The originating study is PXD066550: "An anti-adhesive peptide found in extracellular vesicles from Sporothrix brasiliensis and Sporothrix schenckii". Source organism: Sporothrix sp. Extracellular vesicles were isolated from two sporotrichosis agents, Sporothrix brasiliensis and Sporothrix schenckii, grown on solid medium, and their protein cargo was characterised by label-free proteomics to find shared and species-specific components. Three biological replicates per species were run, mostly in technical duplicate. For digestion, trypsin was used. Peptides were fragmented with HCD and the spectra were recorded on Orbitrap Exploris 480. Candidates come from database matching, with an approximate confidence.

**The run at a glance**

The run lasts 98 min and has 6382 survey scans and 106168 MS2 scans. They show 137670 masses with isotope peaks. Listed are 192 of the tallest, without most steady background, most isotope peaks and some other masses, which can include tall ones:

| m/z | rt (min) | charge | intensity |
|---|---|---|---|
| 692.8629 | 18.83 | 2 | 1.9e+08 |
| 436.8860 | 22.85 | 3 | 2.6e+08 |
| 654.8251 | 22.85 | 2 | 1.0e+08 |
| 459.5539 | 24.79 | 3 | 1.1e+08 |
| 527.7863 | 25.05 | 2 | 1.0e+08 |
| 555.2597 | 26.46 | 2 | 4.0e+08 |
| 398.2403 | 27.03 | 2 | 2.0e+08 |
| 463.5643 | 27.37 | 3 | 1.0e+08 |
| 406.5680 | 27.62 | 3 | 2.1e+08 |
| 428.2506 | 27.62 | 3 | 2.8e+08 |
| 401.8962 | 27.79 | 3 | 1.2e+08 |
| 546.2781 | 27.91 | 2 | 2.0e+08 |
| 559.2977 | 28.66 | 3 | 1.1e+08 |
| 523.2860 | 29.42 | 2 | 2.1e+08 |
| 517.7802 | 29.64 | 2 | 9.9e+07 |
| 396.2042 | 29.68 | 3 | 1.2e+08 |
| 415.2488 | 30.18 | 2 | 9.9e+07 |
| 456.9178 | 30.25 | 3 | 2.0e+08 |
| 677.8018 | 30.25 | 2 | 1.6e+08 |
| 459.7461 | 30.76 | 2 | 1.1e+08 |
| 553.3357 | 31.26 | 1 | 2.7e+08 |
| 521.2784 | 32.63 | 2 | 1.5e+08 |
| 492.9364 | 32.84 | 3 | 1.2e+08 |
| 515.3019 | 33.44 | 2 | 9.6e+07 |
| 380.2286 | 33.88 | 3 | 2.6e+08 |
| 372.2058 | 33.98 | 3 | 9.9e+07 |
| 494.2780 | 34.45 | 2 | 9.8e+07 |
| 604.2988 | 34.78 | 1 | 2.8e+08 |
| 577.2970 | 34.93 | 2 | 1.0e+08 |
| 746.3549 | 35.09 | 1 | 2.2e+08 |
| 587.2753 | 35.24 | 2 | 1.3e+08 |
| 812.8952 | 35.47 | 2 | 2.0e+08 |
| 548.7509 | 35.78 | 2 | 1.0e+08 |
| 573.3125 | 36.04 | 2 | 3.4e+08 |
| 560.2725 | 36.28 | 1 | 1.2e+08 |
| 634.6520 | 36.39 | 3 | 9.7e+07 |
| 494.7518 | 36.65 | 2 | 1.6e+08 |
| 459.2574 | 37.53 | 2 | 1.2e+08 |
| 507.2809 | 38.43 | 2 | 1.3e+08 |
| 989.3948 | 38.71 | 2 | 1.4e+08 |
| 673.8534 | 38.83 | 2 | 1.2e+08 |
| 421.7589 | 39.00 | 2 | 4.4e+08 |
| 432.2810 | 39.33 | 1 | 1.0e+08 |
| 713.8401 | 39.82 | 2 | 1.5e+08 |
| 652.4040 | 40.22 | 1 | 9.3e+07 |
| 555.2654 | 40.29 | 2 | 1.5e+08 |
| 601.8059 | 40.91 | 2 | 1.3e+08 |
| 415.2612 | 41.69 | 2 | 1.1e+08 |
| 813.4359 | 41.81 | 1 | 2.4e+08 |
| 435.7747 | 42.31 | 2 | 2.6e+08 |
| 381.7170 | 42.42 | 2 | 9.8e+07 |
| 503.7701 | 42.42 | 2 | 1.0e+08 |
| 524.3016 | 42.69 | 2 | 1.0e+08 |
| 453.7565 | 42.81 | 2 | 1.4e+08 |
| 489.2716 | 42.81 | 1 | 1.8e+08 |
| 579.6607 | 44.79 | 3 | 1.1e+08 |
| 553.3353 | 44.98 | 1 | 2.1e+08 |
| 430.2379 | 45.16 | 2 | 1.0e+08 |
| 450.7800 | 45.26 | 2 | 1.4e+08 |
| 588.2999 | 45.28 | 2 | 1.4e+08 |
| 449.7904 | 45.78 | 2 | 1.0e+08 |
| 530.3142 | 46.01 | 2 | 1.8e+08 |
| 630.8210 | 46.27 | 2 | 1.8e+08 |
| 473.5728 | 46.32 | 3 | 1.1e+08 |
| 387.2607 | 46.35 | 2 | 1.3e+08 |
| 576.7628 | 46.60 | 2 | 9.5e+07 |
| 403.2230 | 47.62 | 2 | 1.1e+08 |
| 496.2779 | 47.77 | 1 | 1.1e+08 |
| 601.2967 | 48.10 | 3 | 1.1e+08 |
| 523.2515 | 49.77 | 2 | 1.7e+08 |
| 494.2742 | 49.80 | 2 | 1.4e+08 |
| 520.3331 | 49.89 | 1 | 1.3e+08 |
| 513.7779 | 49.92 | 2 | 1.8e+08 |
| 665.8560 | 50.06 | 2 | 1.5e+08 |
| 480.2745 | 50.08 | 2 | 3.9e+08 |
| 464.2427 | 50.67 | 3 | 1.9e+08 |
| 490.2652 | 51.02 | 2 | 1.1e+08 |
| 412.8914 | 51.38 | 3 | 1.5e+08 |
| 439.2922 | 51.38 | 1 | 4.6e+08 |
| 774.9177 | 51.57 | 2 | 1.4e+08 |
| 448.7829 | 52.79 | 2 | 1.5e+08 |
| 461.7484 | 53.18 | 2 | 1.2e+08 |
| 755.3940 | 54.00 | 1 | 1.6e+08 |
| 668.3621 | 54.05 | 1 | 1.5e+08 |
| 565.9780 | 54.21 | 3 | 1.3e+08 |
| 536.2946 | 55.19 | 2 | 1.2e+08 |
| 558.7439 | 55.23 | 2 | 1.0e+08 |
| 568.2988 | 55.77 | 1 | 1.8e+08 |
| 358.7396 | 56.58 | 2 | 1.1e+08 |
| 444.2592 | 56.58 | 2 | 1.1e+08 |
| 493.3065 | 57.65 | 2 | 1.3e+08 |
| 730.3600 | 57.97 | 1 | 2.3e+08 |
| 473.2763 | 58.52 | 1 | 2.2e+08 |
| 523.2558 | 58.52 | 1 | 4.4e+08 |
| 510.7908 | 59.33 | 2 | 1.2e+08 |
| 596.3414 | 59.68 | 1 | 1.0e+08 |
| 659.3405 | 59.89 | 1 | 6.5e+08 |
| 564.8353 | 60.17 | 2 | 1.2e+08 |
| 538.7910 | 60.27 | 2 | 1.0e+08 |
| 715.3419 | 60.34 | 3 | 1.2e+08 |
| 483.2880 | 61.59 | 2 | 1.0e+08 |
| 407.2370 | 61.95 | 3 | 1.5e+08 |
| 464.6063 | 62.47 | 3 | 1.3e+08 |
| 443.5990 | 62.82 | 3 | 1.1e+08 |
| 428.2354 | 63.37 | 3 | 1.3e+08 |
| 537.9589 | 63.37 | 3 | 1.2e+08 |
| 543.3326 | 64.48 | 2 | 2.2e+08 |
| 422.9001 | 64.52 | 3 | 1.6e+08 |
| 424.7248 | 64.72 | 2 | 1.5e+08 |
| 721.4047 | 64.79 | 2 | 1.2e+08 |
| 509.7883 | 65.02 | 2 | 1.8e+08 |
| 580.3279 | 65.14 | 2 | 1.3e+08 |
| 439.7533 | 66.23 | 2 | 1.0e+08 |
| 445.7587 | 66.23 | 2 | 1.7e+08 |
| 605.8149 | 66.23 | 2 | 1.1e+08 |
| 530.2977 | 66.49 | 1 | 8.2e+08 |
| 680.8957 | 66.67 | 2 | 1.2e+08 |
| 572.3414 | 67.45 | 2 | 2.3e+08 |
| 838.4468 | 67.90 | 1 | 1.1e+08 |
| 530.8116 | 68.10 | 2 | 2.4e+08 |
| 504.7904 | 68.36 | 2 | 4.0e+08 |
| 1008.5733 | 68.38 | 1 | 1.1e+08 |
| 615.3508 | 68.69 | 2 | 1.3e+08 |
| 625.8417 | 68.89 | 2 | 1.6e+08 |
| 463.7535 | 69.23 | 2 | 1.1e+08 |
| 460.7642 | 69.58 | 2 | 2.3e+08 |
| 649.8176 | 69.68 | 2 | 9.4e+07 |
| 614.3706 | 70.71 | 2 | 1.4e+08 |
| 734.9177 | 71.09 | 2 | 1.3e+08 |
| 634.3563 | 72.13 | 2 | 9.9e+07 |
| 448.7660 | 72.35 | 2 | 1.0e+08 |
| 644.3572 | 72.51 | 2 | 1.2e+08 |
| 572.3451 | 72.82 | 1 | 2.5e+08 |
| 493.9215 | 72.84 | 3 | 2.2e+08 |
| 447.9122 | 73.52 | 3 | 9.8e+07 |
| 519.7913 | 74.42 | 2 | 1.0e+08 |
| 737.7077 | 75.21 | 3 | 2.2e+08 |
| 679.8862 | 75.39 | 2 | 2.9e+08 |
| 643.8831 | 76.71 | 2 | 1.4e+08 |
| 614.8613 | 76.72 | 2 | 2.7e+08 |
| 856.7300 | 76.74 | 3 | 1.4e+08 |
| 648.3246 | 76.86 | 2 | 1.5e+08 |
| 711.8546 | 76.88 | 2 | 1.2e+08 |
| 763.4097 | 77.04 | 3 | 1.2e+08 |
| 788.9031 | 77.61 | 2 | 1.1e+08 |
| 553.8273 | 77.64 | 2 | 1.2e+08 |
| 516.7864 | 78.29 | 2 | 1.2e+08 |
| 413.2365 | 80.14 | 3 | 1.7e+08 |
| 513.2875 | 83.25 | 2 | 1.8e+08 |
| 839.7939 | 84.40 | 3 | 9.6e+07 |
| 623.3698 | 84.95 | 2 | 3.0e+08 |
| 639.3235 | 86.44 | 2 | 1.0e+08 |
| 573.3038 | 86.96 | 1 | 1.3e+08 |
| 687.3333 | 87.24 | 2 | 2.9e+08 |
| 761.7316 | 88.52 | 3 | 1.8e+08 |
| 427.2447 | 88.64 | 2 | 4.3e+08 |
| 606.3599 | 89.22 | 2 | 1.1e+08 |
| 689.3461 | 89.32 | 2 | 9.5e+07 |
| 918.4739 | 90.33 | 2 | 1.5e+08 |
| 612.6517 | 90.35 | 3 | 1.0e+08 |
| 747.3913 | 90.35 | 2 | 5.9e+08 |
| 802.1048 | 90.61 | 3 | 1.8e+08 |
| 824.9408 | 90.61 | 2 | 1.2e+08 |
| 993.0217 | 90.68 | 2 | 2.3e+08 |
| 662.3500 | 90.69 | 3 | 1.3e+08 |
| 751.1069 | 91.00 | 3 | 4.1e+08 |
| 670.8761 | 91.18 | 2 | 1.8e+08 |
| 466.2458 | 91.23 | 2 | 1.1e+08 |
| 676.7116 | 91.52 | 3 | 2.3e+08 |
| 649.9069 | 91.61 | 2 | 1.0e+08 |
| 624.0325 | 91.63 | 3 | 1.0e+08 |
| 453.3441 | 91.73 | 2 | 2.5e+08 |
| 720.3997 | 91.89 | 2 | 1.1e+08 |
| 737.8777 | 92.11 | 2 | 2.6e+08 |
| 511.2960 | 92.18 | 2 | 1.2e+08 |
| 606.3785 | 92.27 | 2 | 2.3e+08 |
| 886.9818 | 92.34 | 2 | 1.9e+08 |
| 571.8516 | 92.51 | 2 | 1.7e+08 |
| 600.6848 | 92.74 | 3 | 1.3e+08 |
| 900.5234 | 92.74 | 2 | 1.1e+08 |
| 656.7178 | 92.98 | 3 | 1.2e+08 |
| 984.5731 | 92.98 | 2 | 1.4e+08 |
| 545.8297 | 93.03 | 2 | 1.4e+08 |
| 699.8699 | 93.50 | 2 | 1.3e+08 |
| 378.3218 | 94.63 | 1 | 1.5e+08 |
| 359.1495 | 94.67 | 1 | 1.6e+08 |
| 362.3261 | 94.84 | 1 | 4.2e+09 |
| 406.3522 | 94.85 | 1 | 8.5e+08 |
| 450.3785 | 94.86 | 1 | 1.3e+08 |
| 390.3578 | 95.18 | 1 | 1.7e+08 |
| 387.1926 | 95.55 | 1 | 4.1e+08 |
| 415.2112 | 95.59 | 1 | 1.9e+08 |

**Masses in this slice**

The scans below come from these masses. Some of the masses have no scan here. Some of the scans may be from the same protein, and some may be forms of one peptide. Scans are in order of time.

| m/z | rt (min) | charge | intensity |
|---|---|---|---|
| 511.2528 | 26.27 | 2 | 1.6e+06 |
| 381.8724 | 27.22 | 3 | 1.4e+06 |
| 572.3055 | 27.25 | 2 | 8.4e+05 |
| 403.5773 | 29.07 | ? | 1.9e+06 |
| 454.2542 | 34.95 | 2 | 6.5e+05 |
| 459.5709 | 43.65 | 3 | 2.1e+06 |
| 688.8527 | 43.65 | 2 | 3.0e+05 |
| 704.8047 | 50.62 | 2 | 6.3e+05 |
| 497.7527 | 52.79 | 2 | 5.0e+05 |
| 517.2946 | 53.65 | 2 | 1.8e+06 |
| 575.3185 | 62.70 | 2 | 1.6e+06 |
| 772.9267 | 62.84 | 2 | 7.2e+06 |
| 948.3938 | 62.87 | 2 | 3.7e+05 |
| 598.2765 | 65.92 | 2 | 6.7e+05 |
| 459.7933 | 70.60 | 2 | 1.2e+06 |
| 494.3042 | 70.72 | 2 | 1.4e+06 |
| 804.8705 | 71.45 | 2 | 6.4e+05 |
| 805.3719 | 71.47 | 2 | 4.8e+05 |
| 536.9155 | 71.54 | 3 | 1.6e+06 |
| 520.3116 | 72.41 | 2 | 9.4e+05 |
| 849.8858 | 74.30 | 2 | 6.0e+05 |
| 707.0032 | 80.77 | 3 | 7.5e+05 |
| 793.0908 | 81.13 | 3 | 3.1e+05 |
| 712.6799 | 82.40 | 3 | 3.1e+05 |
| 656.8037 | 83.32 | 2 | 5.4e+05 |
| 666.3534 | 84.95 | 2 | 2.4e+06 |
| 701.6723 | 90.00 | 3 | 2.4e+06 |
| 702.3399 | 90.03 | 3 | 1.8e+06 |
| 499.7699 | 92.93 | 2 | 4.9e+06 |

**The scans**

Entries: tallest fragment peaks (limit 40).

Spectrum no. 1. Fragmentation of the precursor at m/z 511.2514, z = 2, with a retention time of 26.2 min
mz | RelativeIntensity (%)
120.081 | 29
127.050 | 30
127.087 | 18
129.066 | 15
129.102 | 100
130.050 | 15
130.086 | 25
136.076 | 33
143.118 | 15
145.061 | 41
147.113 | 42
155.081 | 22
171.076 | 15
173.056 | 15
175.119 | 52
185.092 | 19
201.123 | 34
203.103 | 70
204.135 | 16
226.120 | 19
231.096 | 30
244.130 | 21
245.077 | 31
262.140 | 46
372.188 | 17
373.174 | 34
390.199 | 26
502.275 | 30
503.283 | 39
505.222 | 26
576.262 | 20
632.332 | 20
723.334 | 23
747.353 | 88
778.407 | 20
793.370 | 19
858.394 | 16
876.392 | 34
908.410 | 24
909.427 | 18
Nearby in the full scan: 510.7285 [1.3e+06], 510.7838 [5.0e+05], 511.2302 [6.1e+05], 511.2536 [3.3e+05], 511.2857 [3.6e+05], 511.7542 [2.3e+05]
Assigned peaks:
| m/z | ion |
|---|---|
| 147.113 | y1 |
| 204.135 | y2 |
| 505.222 | y5 |
| 576.262 | y6 |
| 723.334 | y7 |
| 908.410 | y9 |
| 129.102 | y1-H2O |
| 130.086 | y1-NH3 |
| 143.118 | a2 |
| 120.081 | imm(F) |
Proposed sequence: IGQFAGEDGK
ID confidence: 95%
From: Ribosome production factor 2 homolog (RPF2, A0ABP0C6K1, Sporothrix eucalyptigena)

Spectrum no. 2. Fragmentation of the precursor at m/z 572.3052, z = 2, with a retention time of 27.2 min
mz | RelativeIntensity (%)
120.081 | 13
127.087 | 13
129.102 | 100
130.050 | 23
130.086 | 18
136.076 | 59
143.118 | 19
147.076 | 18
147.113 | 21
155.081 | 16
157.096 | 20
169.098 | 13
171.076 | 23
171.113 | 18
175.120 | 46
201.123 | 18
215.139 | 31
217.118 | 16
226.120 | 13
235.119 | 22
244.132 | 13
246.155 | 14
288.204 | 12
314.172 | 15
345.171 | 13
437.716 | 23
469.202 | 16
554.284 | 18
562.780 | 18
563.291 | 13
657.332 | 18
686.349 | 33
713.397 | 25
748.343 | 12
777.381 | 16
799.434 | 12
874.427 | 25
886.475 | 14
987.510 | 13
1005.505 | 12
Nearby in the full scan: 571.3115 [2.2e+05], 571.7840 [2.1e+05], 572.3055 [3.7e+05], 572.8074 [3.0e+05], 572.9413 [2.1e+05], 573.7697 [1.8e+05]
Assigned peaks:
| m/z | ion |
|---|---|
| 147.113 | y1 |
| 686.349 | y6 |
| 799.434 | y7 |
| 886.475 | y8 |
| 987.510 | y9 |
| 157.096 | b2 |
| 345.171 | b4 |
| 130.086 | y1-NH3 |
| 129.102 | a2 |
| 563.291 | prec-H2O++ |
Proposed sequence: GVTSISVDTHK
ID confidence: 99%
From: sphinganine-1-phosphate aldolase (DPL1, A0ABP0BNA0, Sporothrix eucalyptigena)

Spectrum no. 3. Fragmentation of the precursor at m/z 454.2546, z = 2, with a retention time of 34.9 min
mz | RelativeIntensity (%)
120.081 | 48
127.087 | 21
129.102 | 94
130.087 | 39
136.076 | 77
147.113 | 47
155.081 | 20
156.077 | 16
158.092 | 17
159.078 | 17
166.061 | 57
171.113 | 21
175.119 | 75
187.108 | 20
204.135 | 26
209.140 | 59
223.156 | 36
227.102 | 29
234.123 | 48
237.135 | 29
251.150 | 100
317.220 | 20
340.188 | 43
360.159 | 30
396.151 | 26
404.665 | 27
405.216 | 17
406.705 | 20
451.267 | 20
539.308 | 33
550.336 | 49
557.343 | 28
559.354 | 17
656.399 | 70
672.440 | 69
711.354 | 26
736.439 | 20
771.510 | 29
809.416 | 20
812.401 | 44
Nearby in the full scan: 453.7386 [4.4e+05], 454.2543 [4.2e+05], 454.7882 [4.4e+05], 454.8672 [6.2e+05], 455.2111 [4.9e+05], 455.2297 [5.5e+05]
Assigned peaks:
| m/z | ion |
|---|---|
| 175.119 | y1 |
| 451.267 | y3 |
| 550.336 | y4 |
| 736.439 | y6 |
| 158.092 | y1-NH3 |
| 136.076 | imm(Y) |
Proposed sequence: GNSVVLYR
ID confidence: 98%
From: sphinganine-1-phosphate aldolase (DPL1, A0ABP0BNA0, Sporothrix eucalyptigena)

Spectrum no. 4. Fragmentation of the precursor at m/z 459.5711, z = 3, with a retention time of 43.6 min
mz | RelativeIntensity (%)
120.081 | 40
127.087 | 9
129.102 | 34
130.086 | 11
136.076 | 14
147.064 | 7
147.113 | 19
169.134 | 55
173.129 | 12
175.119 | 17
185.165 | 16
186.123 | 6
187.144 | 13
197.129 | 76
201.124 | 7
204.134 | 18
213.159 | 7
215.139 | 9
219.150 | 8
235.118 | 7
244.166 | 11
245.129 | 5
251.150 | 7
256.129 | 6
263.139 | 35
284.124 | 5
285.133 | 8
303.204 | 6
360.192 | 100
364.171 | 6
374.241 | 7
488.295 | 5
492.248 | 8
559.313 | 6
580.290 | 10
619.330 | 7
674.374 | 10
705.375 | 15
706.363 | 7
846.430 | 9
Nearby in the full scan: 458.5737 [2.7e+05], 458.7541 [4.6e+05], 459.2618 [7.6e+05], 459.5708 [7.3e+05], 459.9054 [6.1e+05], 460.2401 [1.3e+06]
Assigned peaks:
| m/z | ion |
|---|---|
| 147.113 | y1 |
| 204.134 | y2 |
| 303.204 | y3 |
| 374.241 | y4 |
| 846.430 | y9 |
| 492.248 | y10++ |
| 129.102 | y1-H2O |
| 130.086 | y1-NH3 |
| 186.123 | y2-H2O |
| 219.150 | a2 |
| 120.081 | imm(F) |
Proposed sequence: VFFHTDGAQAVGK
ID confidence: 99%
From: cysteine desulfurase (NFS1, A0ABP0BQM6, Sporothrix eucalyptigena)

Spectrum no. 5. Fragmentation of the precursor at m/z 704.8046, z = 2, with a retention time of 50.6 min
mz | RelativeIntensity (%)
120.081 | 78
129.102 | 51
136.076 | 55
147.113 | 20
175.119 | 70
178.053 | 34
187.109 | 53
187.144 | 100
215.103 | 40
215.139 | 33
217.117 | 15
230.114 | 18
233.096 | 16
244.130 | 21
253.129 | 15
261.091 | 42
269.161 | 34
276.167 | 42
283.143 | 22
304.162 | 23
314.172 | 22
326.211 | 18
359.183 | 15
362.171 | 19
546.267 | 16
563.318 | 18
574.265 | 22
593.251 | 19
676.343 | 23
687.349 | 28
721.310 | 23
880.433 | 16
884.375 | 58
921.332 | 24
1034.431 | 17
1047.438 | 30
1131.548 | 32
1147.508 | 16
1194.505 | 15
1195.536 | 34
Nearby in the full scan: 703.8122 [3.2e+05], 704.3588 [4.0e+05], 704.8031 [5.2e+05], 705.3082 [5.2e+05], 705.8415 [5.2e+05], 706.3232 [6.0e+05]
Assigned peaks:
| m/z | ion |
|---|---|
| 175.119 | y1 |
| 276.167 | y2 |
| 593.251 | y5 |
| 721.310 | y6 |
| 884.375 | y7 |
| 1047.438 | y8 |
| 1194.505 | y9 |
| 215.103 | b2 |
| 362.171 | b3 |
| 187.109 | a2 |
| 120.081 | imm(F) |
| 136.076 | imm(Y) |
Proposed sequence: DVFYYQSDDTR
ID confidence: 99%
From: Tubulin gamma chain (TUB4, A0ABP0C228, Sporothrix eucalyptigena)

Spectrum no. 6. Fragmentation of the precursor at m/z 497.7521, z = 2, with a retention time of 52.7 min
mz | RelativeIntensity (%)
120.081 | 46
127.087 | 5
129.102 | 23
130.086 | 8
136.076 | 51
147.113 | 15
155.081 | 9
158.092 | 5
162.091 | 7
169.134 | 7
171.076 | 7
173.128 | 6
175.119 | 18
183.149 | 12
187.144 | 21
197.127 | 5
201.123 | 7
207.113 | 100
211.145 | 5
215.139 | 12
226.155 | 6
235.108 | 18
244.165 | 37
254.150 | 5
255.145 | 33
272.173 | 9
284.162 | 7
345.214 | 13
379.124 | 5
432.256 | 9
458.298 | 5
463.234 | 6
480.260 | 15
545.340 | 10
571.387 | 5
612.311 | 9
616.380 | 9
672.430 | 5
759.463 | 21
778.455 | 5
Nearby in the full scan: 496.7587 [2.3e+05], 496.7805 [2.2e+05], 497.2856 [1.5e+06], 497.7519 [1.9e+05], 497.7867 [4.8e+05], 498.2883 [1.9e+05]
Assigned peaks:
| m/z | ion |
|---|---|
| 175.119 | y1 |
| 432.256 | y4 |
| 545.340 | y5 |
| 616.380 | y6 |
| 379.124 | b3 |
| 158.092 | y1-NH3 |
| 136.076 | imm(Y) |
Proposed sequence: (+43.01)-GDYAIVTGR
ID confidence: 60%
From: Nucleoside diphosphate kinase (ndk1, A0ABP0DK08, Sporothrix epigloea), if the peptide is right

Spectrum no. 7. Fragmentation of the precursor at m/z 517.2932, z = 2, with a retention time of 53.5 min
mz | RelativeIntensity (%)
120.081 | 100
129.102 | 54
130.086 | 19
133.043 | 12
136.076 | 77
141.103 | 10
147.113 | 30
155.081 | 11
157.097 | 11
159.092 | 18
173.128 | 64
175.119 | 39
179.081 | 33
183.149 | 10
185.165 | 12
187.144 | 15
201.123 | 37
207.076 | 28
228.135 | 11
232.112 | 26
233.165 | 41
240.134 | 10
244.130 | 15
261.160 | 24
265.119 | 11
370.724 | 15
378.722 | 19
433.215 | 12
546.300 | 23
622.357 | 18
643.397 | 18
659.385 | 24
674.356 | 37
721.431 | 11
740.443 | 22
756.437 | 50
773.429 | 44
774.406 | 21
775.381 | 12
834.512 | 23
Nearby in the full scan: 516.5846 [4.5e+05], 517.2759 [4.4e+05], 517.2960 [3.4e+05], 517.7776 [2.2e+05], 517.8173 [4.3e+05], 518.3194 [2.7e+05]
Assigned peaks:
| m/z | ion |
|---|---|
| 175.119 | y1 |
| 433.215 | y4 |
| 546.300 | y5 |
| 674.356 | y6 |
| 773.429 | y7 |
| 261.160 | b2 |
| 233.165 | a2 |
| 120.081 | imm(F) |
Proposed sequence: LFVQLNGSR
ID confidence: 99%
From: Small nuclear ribonucleoprotein G (SMG1, A0ABP0CAT4, Sporothrix eucalyptigena)

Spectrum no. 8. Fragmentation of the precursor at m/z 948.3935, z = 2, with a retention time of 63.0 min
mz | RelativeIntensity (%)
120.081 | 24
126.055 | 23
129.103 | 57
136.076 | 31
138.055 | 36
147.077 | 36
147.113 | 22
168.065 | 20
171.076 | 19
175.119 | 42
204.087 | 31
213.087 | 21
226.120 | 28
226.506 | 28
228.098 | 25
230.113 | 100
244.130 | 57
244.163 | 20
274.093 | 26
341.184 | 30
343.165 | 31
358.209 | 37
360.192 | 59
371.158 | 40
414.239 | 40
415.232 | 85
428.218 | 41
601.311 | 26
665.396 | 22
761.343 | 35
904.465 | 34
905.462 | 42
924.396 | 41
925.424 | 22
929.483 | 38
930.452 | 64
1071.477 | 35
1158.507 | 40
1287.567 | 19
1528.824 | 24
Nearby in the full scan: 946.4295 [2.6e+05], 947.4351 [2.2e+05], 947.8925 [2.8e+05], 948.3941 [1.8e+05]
Assigned peaks:
| m/z | ion |
|---|---|
| 147.113 | y1 |
| 358.209 | y3 |
| 415.232 | y4 |
| 601.311 | y5 |
| 761.343 | y6 |
| 924.396 | y7 |
| 1071.477 | y8 |
| 1158.507 | y9 |
| 129.103 | y1-H2O |
| 244.130 | y2-NH3 |
| 341.184 | y3-NH3 |
| 228.098 | b3-H2O |
| 147.077 | a2 |
| 120.081 | imm(F) |
| 136.076 | imm(Y) |
Proposed sequence: SSASEM(+15.99)QSFYC(+57.02)WGPNK selected as M+1
ID confidence: 98%
From: Mannan polymerase II complex ANP1 subunit (SEUCBS140593_000484, A0ABP0AQ48, Sporothrix eucalyptigena)

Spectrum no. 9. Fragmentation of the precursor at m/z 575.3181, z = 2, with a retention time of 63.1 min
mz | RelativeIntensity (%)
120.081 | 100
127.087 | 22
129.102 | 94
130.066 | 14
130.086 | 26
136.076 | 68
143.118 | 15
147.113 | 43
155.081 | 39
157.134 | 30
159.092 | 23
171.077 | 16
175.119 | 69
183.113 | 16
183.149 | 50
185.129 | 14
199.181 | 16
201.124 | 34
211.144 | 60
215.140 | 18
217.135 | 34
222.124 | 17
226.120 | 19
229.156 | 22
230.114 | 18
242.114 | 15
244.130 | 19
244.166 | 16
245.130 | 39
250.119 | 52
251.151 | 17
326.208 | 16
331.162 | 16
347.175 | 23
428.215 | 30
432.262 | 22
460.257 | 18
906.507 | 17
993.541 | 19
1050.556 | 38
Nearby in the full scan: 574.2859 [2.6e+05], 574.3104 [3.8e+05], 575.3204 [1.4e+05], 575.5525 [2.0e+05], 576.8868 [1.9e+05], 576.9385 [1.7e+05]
Assigned peaks:
| m/z | ion |
|---|---|
| 175.119 | y1 |
| 906.507 | y8 |
| 993.541 | y9 |
| 1050.556 | y10 |
| 155.081 | b2 |
| 242.114 | b3 |
| 127.087 | a2 |
Proposed sequence: PGSSSMLISLR selected as M+2
ID confidence: 60%
From: sphinganine-1-phosphate aldolase (DPL1, A0ABP0BNA0, Sporothrix eucalyptigena), if the peptide is right

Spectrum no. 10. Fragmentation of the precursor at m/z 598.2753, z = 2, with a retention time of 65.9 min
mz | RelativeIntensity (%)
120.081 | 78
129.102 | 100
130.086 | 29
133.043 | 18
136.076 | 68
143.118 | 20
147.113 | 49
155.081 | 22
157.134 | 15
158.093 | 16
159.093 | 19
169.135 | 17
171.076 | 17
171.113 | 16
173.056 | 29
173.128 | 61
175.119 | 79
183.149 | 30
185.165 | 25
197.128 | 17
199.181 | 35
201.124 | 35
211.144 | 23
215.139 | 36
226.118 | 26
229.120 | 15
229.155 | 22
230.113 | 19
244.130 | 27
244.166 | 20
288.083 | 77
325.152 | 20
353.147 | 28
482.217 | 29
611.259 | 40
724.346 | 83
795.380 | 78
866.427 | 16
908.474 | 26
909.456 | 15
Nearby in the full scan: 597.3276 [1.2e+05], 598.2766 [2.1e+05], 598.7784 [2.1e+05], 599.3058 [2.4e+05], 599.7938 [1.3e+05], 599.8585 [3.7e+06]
Assigned peaks:
| m/z | ion |
|---|---|
| 175.119 | y1 |
| 482.217 | y3 |
| 611.259 | y4 |
| 724.346 | y5 |
| 795.380 | y6 |
| 908.474 | y7 |
| 173.056 | b2 |
| 288.083 | b3 |
| 158.093 | y1-NH3 |
| 120.081 | imm(F) |
| 133.043 | imm(C(cam)) |
Proposed sequence: DGDLALEFC(+57.02)R
ID confidence: 99%
From: Uncharacterized protein (SEUCBS140593_004645, A0ABP0BPY5, Sporothrix eucalyptigena)

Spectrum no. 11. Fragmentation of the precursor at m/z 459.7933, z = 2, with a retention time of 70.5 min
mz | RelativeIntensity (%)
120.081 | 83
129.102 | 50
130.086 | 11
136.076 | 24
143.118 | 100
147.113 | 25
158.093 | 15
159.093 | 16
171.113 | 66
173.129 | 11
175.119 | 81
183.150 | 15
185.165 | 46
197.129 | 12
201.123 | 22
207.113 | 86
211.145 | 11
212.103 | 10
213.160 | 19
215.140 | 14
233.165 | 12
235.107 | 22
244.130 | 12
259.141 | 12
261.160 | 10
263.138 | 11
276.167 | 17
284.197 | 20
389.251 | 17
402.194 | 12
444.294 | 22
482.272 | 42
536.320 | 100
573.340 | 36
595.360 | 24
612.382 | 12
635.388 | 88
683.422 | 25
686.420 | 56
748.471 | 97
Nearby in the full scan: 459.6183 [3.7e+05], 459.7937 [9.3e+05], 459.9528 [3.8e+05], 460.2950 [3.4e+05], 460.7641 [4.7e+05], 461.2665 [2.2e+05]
Assigned peaks:
| m/z | ion |
|---|---|
| 175.119 | y1 |
| 276.167 | y2 |
| 389.251 | y3 |
| 536.320 | y4 |
| 635.388 | y5 |
| 748.471 | y6 |
| 171.113 | b2 |
| 284.197 | b3 |
| 158.093 | y1-NH3 |
| 259.141 | y2-NH3 |
| 143.118 | a2 |
| 185.165 | internal-VI-CO |
| 197.129 | internal-LT-H2O |
| 213.160 | internal-VI |
| 215.140 | internal-LT |
| 233.165 | internal-FL-CO |
| 261.160 | internal-FL |
| 120.081 | imm(F) |
Proposed sequence: AVIVFLTR
ID confidence: 95%
From: Mannan polymerase II complex ANP1 subunit (SEUCBS140593_000484, A0ABP0AQ48, Sporothrix eucalyptigena)

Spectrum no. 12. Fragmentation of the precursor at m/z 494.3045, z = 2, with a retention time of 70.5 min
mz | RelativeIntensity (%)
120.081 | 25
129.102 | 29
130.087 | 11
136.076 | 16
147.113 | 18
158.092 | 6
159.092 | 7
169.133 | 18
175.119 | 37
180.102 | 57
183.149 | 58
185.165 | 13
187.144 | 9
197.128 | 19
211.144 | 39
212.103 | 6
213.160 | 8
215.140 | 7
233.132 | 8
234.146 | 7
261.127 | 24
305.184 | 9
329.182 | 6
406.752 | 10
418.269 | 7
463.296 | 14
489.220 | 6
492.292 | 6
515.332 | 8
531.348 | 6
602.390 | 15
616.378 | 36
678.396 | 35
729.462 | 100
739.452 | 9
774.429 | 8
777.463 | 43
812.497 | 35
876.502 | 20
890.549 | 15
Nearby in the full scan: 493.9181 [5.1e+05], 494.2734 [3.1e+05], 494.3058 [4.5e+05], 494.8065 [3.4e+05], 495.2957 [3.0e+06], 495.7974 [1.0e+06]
Assigned peaks:
| m/z | ion |
|---|---|
| 175.119 | y1 |
| 492.292 | y4 |
| 678.396 | y6 |
| 777.463 | y7 |
| 890.549 | y8 |
| 211.144 | b2 |
| 158.092 | y1-NH3 |
| 183.149 | a2 |
| 120.081 | imm(F) |
Proposed sequence: PLVSVVAFR
ID confidence: 99%
From: sphinganine-1-phosphate aldolase (DPL1, A0ABP0BNA0, Sporothrix eucalyptigena)

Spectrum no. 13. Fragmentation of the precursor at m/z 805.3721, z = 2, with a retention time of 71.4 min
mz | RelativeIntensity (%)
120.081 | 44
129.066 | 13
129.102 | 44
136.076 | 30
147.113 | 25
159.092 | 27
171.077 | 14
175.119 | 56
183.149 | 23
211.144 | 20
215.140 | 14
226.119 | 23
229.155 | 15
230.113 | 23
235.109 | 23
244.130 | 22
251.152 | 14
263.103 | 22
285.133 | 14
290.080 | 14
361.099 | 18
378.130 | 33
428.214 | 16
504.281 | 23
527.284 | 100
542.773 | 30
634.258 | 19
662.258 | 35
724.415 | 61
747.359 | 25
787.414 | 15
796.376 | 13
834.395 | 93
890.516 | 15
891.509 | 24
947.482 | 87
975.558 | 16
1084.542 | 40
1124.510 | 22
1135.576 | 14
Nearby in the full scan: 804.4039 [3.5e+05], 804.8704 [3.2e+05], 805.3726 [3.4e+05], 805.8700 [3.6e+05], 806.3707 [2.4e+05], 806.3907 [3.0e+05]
Assigned peaks:
| m/z | ion |
|---|---|
| 175.119 | y1 |
| 504.281 | y4 |
| 747.359 | y6 |
| 834.395 | y7 |
| 947.482 | y8 |
| 1084.542 | y9 |
| 542.773 | y9++ |
| 263.103 | b2 |
| 378.130 | b3 |
| 662.258 | b5 |
| 361.099 | b3-NH3 |
| 235.109 | a2 |
| 251.152 | internal-HL |
| 285.133 | internal-FH |
| 120.081 | imm(F) |
Proposed sequence: DFN(+0.98)FHLSQDVTER selected as M+1
ID confidence: 90%
From: Mannan polymerase II complex ANP1 subunit (SEUCBS140593_000484, A0ABP0AQ48, Sporothrix eucalyptigena)

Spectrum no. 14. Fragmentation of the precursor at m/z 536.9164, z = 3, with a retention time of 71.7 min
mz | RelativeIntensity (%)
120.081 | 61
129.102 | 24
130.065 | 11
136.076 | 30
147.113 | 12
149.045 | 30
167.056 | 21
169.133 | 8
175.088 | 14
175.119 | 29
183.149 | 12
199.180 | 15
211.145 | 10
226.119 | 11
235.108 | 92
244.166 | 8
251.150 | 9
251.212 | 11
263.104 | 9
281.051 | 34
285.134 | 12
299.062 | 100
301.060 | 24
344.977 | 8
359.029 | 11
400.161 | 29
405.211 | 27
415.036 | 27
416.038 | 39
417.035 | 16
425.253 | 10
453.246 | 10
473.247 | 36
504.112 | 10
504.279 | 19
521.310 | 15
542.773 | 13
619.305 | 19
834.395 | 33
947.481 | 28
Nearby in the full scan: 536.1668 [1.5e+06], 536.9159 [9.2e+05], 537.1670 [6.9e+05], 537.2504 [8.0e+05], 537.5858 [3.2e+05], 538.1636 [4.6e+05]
Assigned peaks:
| m/z | ion |
|---|---|
| 175.119 | y1 |
| 405.211 | y3 |
| 504.279 | y4 |
| 619.305 | y5 |
| 834.395 | y7 |
| 947.481 | y8 |
| 542.773 | y9++ |
| 263.104 | b2 |
| 235.108 | a2 |
| 400.161 | internal-N(+0.98)FH |
| 120.081 | imm(F) |
Proposed sequence: DFN(+0.98)FHLSQDVTER
ID confidence: 95%
From: Mannan polymerase II complex ANP1 subunit (SEUCBS140593_000484, A0ABP0AQ48, Sporothrix eucalyptigena)

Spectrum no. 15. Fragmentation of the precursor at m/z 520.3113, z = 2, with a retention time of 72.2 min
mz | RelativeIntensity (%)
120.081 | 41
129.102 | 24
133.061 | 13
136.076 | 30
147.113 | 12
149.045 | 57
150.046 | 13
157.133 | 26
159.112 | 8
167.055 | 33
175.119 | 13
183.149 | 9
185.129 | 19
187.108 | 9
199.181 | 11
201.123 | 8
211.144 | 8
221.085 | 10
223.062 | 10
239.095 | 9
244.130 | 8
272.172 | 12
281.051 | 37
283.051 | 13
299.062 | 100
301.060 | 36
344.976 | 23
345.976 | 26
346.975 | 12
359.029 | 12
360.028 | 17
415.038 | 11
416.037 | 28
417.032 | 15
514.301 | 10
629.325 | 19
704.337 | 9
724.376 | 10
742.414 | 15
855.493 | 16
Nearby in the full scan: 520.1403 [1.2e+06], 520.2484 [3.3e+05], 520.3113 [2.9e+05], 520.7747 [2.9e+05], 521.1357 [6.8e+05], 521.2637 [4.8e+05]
Assigned peaks:
| m/z | ion |
|---|---|
| 175.119 | y1 |
| 272.172 | y2 |
| 514.301 | y4 |
| 629.325 | y5 |
| 742.414 | y6 |
| 855.493 | y7 |
| 185.129 | b2 |
| 157.133 | a2 |
Proposed sequence: AILIDLEPR
ID confidence: 99%
From: Tubulin gamma chain (TUB4, A0ABP0C228, Sporothrix eucalyptigena)

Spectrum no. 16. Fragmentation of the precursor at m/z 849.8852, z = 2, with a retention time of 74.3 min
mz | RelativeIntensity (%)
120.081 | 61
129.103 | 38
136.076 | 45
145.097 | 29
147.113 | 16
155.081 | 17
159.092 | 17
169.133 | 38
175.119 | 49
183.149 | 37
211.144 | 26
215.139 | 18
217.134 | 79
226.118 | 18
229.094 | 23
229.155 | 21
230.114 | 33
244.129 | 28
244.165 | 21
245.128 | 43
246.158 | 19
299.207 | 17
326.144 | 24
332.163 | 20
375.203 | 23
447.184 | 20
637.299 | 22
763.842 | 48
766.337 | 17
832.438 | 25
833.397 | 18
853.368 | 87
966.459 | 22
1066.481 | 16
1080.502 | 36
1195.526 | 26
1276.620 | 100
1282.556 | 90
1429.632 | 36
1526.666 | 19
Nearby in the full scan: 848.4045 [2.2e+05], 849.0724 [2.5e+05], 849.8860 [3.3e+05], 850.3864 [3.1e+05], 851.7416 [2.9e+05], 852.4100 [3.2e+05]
Assigned peaks:
| m/z | ion |
|---|---|
| 175.119 | y1 |
| 246.158 | y2 |
| 375.203 | y3 |
| 637.299 | y5 |
| 766.337 | y6 |
| 853.368 | y7 |
| 966.459 | y8 |
| 1080.502 | y9 |
| 1195.526 | y10 |
| 1282.556 | y11 |
| 1429.632 | y12 |
| 1526.666 | y13 |
| 763.842 | y13++ |
| 155.081 | b2-H2O |
| 145.097 | a2 |
| 217.134 | internal-PF-CO |
| 245.128 | internal-PF |
| 332.163 | internal-PFS |
| 120.081 | imm(F) |
Proposed sequence: TAPFSDNLSEFDEAR
ID confidence: 99%
From: a variant or close relative of Tubulin gamma chain (TUB4, A0ABP0C228, Sporothrix eucalyptigena)

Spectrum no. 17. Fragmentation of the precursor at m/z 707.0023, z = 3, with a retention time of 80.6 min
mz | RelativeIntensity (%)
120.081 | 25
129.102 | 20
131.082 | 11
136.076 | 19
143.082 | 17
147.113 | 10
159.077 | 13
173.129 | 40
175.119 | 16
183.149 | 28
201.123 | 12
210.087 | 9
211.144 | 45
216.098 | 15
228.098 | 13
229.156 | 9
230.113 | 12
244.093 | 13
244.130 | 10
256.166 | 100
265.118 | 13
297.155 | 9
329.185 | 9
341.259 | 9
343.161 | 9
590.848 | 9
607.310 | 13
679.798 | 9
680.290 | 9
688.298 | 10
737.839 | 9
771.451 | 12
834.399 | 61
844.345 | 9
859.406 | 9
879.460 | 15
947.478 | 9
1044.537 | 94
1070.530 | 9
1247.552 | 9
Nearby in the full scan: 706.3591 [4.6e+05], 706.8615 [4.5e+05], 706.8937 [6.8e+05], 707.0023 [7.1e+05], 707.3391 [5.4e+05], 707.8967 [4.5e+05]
Assigned peaks:
| m/z | ion |
|---|---|
| 175.119 | y1 |
| 859.406 | y7 |
| 1247.552 | y10 |
| 688.298 | y11++ |
| 737.839 | y12++ |
| 159.077 | b2 |
| 679.798 | y11-NH3++ |
| 228.098 | b3-H2O |
| 131.082 | a2 |
Proposed sequence: GTSASQIVQDC(+57.02)LTDLHAM(+15.99)R
ID confidence: 90%
From: Ribosome production factor 2 homolog (RPF2, A0ABP0C6K1, Sporothrix eucalyptigena)

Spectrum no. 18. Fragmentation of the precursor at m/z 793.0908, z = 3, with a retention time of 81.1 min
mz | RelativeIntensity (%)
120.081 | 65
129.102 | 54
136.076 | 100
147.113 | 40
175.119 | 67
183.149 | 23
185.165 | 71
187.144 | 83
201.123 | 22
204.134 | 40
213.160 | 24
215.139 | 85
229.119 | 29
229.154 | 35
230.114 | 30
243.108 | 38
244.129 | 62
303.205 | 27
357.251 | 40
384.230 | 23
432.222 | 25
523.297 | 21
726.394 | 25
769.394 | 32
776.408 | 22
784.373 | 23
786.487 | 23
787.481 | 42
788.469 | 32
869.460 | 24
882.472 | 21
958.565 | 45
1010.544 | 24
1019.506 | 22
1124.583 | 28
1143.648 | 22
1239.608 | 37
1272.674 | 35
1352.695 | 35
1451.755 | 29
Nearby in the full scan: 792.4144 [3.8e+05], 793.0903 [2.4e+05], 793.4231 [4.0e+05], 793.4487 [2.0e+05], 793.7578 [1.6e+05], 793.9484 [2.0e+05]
Assigned peaks:
| m/z | ion |
|---|---|
| 175.119 | y1 |
| 432.222 | y4 |
| 769.394 | y7 |
| 882.472 | y8 |
| 1010.544 | y10 |
| 1124.583 | y11 |
| 1239.608 | y12 |
| 1352.695 | y13 |
| 1451.755 | y14 |
| 726.394 | y14++ |
| 213.160 | b2 |
| 185.165 | a2 |
| 243.108 | internal-NGA |
Proposed sequence: LVQNADSVVVLDNGALSHIAADR
ID confidence: 90%
From: Tubulin gamma chain (TUB4, A0ABP0C228, Sporothrix eucalyptigena)

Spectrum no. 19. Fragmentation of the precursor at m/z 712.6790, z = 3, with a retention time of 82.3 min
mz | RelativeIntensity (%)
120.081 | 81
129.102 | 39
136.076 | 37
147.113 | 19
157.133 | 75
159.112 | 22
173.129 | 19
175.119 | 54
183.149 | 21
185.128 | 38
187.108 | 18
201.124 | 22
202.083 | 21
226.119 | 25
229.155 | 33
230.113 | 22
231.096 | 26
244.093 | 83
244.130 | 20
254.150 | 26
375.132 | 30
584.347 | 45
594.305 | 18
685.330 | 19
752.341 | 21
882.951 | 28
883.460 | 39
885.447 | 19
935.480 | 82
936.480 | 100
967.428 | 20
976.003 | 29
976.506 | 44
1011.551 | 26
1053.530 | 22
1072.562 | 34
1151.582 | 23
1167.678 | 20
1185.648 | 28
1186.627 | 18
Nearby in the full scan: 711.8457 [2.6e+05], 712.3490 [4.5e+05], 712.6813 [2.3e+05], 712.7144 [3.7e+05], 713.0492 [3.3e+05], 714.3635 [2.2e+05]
Assigned peaks:
| m/z | ion |
|---|---|
| 175.119 | y1 |
| 685.330 | y5 |
| 885.447 | y7 |
| 1053.530 | y9 |
| 594.305 | b5 |
| 226.119 | b2-NH3 |
| 120.081 | imm(F) |
Proposed sequence: KNDVHPFEDPASLEFFSR selected as M+1
ID confidence: 90%
From: Ribosome production factor 2 homolog (RPF2, A0ABP0C6K1, Sporothrix eucalyptigena)

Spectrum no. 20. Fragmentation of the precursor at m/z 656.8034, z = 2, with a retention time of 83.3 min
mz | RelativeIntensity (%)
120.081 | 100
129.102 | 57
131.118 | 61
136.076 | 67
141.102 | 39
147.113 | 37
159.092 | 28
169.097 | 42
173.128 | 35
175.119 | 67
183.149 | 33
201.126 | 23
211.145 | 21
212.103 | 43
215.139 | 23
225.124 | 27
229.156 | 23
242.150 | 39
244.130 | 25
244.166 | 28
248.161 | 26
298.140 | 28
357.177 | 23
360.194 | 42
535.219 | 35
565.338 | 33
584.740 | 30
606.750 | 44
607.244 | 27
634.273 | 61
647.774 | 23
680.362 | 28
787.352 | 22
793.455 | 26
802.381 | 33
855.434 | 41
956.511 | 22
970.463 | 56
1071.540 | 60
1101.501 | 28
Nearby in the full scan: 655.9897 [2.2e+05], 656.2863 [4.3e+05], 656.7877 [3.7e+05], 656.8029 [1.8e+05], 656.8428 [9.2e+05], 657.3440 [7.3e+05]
Assigned peaks:
| m/z | ion |
|---|---|
| 175.119 | y1 |
| 855.434 | y7 |
| 970.463 | y8 |
| 1101.501 | y9 |
| 212.103 | b3 |
| 120.081 | imm(F) |
Proposed sequence: GGPMDSAFLFDR
ID confidence: 85%
From: Carbamoyl phosphate synthase arginine-specific small chain (CPA1, A0ABP0C9B5, Sporothrix eucalyptigena)

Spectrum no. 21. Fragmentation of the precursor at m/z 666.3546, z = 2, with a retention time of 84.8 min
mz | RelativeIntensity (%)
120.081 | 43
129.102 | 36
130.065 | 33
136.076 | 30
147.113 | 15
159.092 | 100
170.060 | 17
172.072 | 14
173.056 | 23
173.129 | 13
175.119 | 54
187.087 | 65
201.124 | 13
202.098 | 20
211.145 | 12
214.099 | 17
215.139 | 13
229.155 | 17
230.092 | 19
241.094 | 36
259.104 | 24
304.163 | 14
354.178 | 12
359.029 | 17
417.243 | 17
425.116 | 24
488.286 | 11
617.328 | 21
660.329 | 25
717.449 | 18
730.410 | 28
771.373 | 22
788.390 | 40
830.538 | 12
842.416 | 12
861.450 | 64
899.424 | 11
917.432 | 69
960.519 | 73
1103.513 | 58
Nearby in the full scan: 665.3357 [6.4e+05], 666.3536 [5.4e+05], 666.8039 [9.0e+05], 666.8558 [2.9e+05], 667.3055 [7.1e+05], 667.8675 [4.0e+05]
Assigned peaks:
| m/z | ion |
|---|---|
| 175.119 | y1 |
| 304.163 | y2 |
| 417.243 | y3 |
| 488.286 | y4 |
| 617.328 | y5 |
| 730.410 | y6 |
| 861.450 | y7 |
| 960.519 | y8 |
| 172.072 | b2 |
| 259.104 | b3 |
| 241.094 | b3-H2O |
| 354.178 | b4-H2O |
Proposed sequence: GNSIVMLEALER
ID confidence: 99%
From: Small nuclear ribonucleoprotein G (SMG1, A0ABP0CAT4, Sporothrix eucalyptigena)

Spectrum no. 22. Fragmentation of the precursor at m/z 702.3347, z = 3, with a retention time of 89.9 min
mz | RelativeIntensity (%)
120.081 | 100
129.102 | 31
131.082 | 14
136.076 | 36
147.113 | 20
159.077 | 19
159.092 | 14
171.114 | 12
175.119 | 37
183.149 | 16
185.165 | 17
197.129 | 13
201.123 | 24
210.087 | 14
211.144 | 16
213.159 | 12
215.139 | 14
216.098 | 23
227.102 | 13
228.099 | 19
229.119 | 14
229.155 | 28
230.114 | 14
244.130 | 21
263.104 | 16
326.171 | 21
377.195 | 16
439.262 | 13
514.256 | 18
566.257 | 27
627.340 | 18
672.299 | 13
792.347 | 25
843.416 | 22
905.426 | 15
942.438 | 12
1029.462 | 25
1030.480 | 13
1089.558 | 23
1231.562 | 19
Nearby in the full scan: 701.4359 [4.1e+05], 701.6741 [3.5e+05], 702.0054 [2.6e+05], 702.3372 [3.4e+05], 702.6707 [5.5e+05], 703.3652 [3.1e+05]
Assigned peaks:
| m/z | ion |
|---|---|
| 175.119 | y1 |
| 377.195 | y3 |
| 514.256 | y4 |
| 627.340 | y5 |
| 843.416 | y7 |
| 1231.562 | y10 |
| 159.077 | b2 |
| 228.099 | b3-H2O |
| 131.082 | a2 |
Proposed sequence: GTSASQ(+0.98)IVQDC(+57.02)LTDLHAMR selected as M+1
ID confidence: 40%
Other candidates: GTSASQIVQ(+0.98)DC(+57.02)LTDLHAMR selected as M+1, probability 40%; GTSASQIVQDC(+57.02)LTDLHAMR selected as M+2, probability 5%
A deamidated peptide is hard to tell from a heavier isotope of the unmodified one.
From: Ribosome production factor 2 homolog (RPF2, A0ABP0C6K1, Sporothrix eucalyptigena)

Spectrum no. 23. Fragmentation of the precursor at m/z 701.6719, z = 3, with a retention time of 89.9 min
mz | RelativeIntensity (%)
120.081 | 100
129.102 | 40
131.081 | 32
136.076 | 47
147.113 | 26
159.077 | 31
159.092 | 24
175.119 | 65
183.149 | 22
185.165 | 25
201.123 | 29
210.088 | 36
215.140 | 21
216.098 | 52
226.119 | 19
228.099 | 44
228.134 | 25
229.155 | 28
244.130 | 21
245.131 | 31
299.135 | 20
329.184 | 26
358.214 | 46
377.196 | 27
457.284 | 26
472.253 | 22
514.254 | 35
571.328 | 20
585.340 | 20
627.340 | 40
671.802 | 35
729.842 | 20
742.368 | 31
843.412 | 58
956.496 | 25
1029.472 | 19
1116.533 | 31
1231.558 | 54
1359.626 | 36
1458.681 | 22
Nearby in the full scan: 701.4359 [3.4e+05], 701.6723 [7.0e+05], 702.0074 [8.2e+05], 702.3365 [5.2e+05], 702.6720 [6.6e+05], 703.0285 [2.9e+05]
Compared with scan 17, the neutral mass is about 15.99 Da lighter. The peaks in common include that scan's b2 and y1. Moved by the same mass, divided by the ion's charge: that scan's y7 to 843.412, y10 to 1231.558, y12++ to 729.842.
Assigned peaks:
| m/z | ion |
|---|---|
| 175.119 | y1 |
| 377.196 | y3 |
| 514.254 | y4 |
| 627.340 | y5 |
| 742.368 | y6 |
| 843.412 | y7 |
| 956.496 | y8 |
| 1116.533 | y9 |
| 1231.558 | y10 |
| 1359.626 | y11 |
| 1458.681 | y12 |
| 729.842 | y12++ |
| 159.077 | b2 |
| 671.802 | y11-NH3++ |
| 228.099 | b3-H2O |
| 299.135 | b4-H2O |
| 131.081 | a2 |
| 215.140 | internal-LT |
| 216.098 | internal-SQ |
| 228.134 | internal-VQ |
| 329.184 | internal-SQI |
Proposed sequence: GTSASQIVQDC(+57.02)LTDLHAMR
ID confidence: 99%
From: Ribosome production factor 2 homolog (RPF2, A0ABP0C6K1, Sporothrix eucalyptigena)

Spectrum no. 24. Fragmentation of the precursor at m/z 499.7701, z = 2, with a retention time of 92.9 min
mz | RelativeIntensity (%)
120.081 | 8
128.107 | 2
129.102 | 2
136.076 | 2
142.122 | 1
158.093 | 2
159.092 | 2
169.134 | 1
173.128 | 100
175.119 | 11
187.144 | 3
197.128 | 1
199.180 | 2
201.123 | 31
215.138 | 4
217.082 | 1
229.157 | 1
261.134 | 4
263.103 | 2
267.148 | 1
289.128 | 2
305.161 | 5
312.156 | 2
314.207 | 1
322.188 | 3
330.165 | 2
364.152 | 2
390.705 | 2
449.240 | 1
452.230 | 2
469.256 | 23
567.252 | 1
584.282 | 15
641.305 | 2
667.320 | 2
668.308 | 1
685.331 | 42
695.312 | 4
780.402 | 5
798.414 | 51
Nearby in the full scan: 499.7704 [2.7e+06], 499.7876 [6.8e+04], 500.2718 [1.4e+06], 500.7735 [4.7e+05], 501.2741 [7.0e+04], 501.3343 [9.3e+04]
Assigned peaks:
| m/z | ion |
|---|---|
| 175.119 | y1 |
| 322.188 | y2 |
| 469.256 | y3 |
| 584.282 | y4 |
| 685.331 | y5 |
| 798.414 | y6 |
| 201.123 | b2 |
| 314.207 | b3 |
| 158.093 | y1-NH3 |
| 305.161 | y2-NH3 |
| 452.230 | y3-NH3 |
| 567.252 | y4-NH3 |
| 667.320 | y5-H2O |
| 668.308 | y5-NH3 |
| 780.402 | y6-H2O |
| 390.705 | y6-H2O++ |
| 173.128 | a2 |
| 187.144 | internal-LT-CO |
| 197.128 | internal-LT-H2O |
| 215.138 | internal-LT |
| 217.082 | internal-TD |
| 263.103 | internal-DF |
| 312.156 | internal-LTD-H2O |
| 330.165 | internal-LTD |
| 364.152 | internal-TDF |
| 120.081 | imm(F) |
Proposed sequence: SLLTDFFR
ID confidence: 99%
From: Ribosome production factor 2 homolog (RPF2, A0ABP0C6K1, Sporothrix eucalyptigena)

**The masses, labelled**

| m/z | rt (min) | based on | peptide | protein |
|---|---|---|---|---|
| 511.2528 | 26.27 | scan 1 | IGQFAGEDGK | RPF2 |
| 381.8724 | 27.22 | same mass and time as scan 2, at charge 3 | GVTSISVDTHK | DPL1 |
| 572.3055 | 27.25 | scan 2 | GVTSISVDTHK | DPL1 |
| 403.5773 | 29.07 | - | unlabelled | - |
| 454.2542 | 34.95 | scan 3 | GNSVVLYR | DPL1 |
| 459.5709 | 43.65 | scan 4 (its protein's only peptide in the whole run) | VFFHTDGAQAVGK | NFS1 (rests on one peptide) |
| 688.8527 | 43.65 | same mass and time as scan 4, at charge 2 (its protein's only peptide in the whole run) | VFFHTDGAQAVGK | NFS1 (rests on one peptide) |
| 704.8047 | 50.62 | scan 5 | DVFYYQSDDTR | TUB4 |
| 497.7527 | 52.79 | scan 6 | (+43.01)-GDYAIVTGR (uncertain) | ndk1, if the peptide is right |
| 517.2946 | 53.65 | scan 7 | LFVQLNGSR | SMG1 |
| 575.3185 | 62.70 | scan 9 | PGSSSMLISLR selected as M+2 (uncertain) | DPL1, if the peptide is right |
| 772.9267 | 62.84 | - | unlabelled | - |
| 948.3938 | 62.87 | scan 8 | SSASEM(+15.99)QSFYC(+57.02)WGPNK selected as M+1 | Mannan polymerase II complex ANP1 subunit (A0ABP0AQ48) |
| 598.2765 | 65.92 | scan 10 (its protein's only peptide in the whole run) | DGDLALEFC(+57.02)R | Uncharacterized protein (A0ABP0BPY5) (rests on one peptide) |
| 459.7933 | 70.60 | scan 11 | AVIVFLTR | Mannan polymerase II complex ANP1 subunit (A0ABP0AQ48) |
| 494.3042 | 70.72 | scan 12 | PLVSVVAFR | DPL1 |
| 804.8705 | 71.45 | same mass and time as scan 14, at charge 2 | DFN(+0.98)FHLSQDVTER | Mannan polymerase II complex ANP1 subunit (A0ABP0AQ48) |
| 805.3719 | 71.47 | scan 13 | DFN(+0.98)FHLSQDVTER selected as M+1 | Mannan polymerase II complex ANP1 subunit (A0ABP0AQ48) |
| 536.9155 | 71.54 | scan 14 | DFN(+0.98)FHLSQDVTER | Mannan polymerase II complex ANP1 subunit (A0ABP0AQ48) |
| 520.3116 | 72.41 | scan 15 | AILIDLEPR | TUB4 |
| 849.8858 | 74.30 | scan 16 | TAPFSDNLSEFDEAR | a variant or close relative of TUB4 |
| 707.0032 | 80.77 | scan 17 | GTSASQIVQDC(+57.02)LTDLHAM(+15.99)R | RPF2 |
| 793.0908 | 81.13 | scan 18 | LVQNADSVVVLDNGALSHIAADR | TUB4 |
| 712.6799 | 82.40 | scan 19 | KNDVHPFEDPASLEFFSR selected as M+1 | RPF2 |
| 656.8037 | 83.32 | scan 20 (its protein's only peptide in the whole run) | GGPMDSAFLFDR | CPA1 (rests on one peptide) |
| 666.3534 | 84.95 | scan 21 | GNSIVMLEALER | SMG1 |
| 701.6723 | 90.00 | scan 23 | GTSASQIVQDC(+57.02)LTDLHAMR | RPF2 |
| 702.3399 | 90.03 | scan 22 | GTSASQ(+0.98)IVQDC(+57.02)LTDLHAMR selected as M+1 (uncertain) | RPF2 |
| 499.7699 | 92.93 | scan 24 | SLLTDFFR | RPF2 |

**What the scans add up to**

- Scans 1, 17, 19, 22, 23 and 24: 4 peptides of Ribosome production factor 2 homolog (RPF2, A0ABP0C6K1, Sporothrix eucalyptigena). These scans cover residues 35-53, 63-80, 126-135 and 191-198 of its 382 residues.
- Scans 2, 3 and 12: 3 peptides of sphinganine-1-phosphate aldolase (DPL1, A0ABP0BNA0, Sporothrix eucalyptigena). These scans cover residues 343-353, 360-367 and 450-458 of its 579 residues. Scan 9 may belong here too.
- Scans 5, 15, 16 and 18: 4 peptides of Tubulin gamma chain (TUB4, A0ABP0C228, Sporothrix eucalyptigena) or of its close relatives.
- Scans 7 and 21: 2 peptides of Small nuclear ribonucleoprotein G (SMG1, A0ABP0CAT4, Sporothrix eucalyptigena). These scans cover residues 16-24 and 63-74 of its 86 residues.
- Scans 8, 11, 13 and 14: 3 peptides of Mannan polymerase II complex ANP1 subunit (SEUCBS140593_000484, A0ABP0AQ48, Sporothrix eucalyptigena). These scans cover residues 22-29, 51-66 and 195-207 of its 280 residues.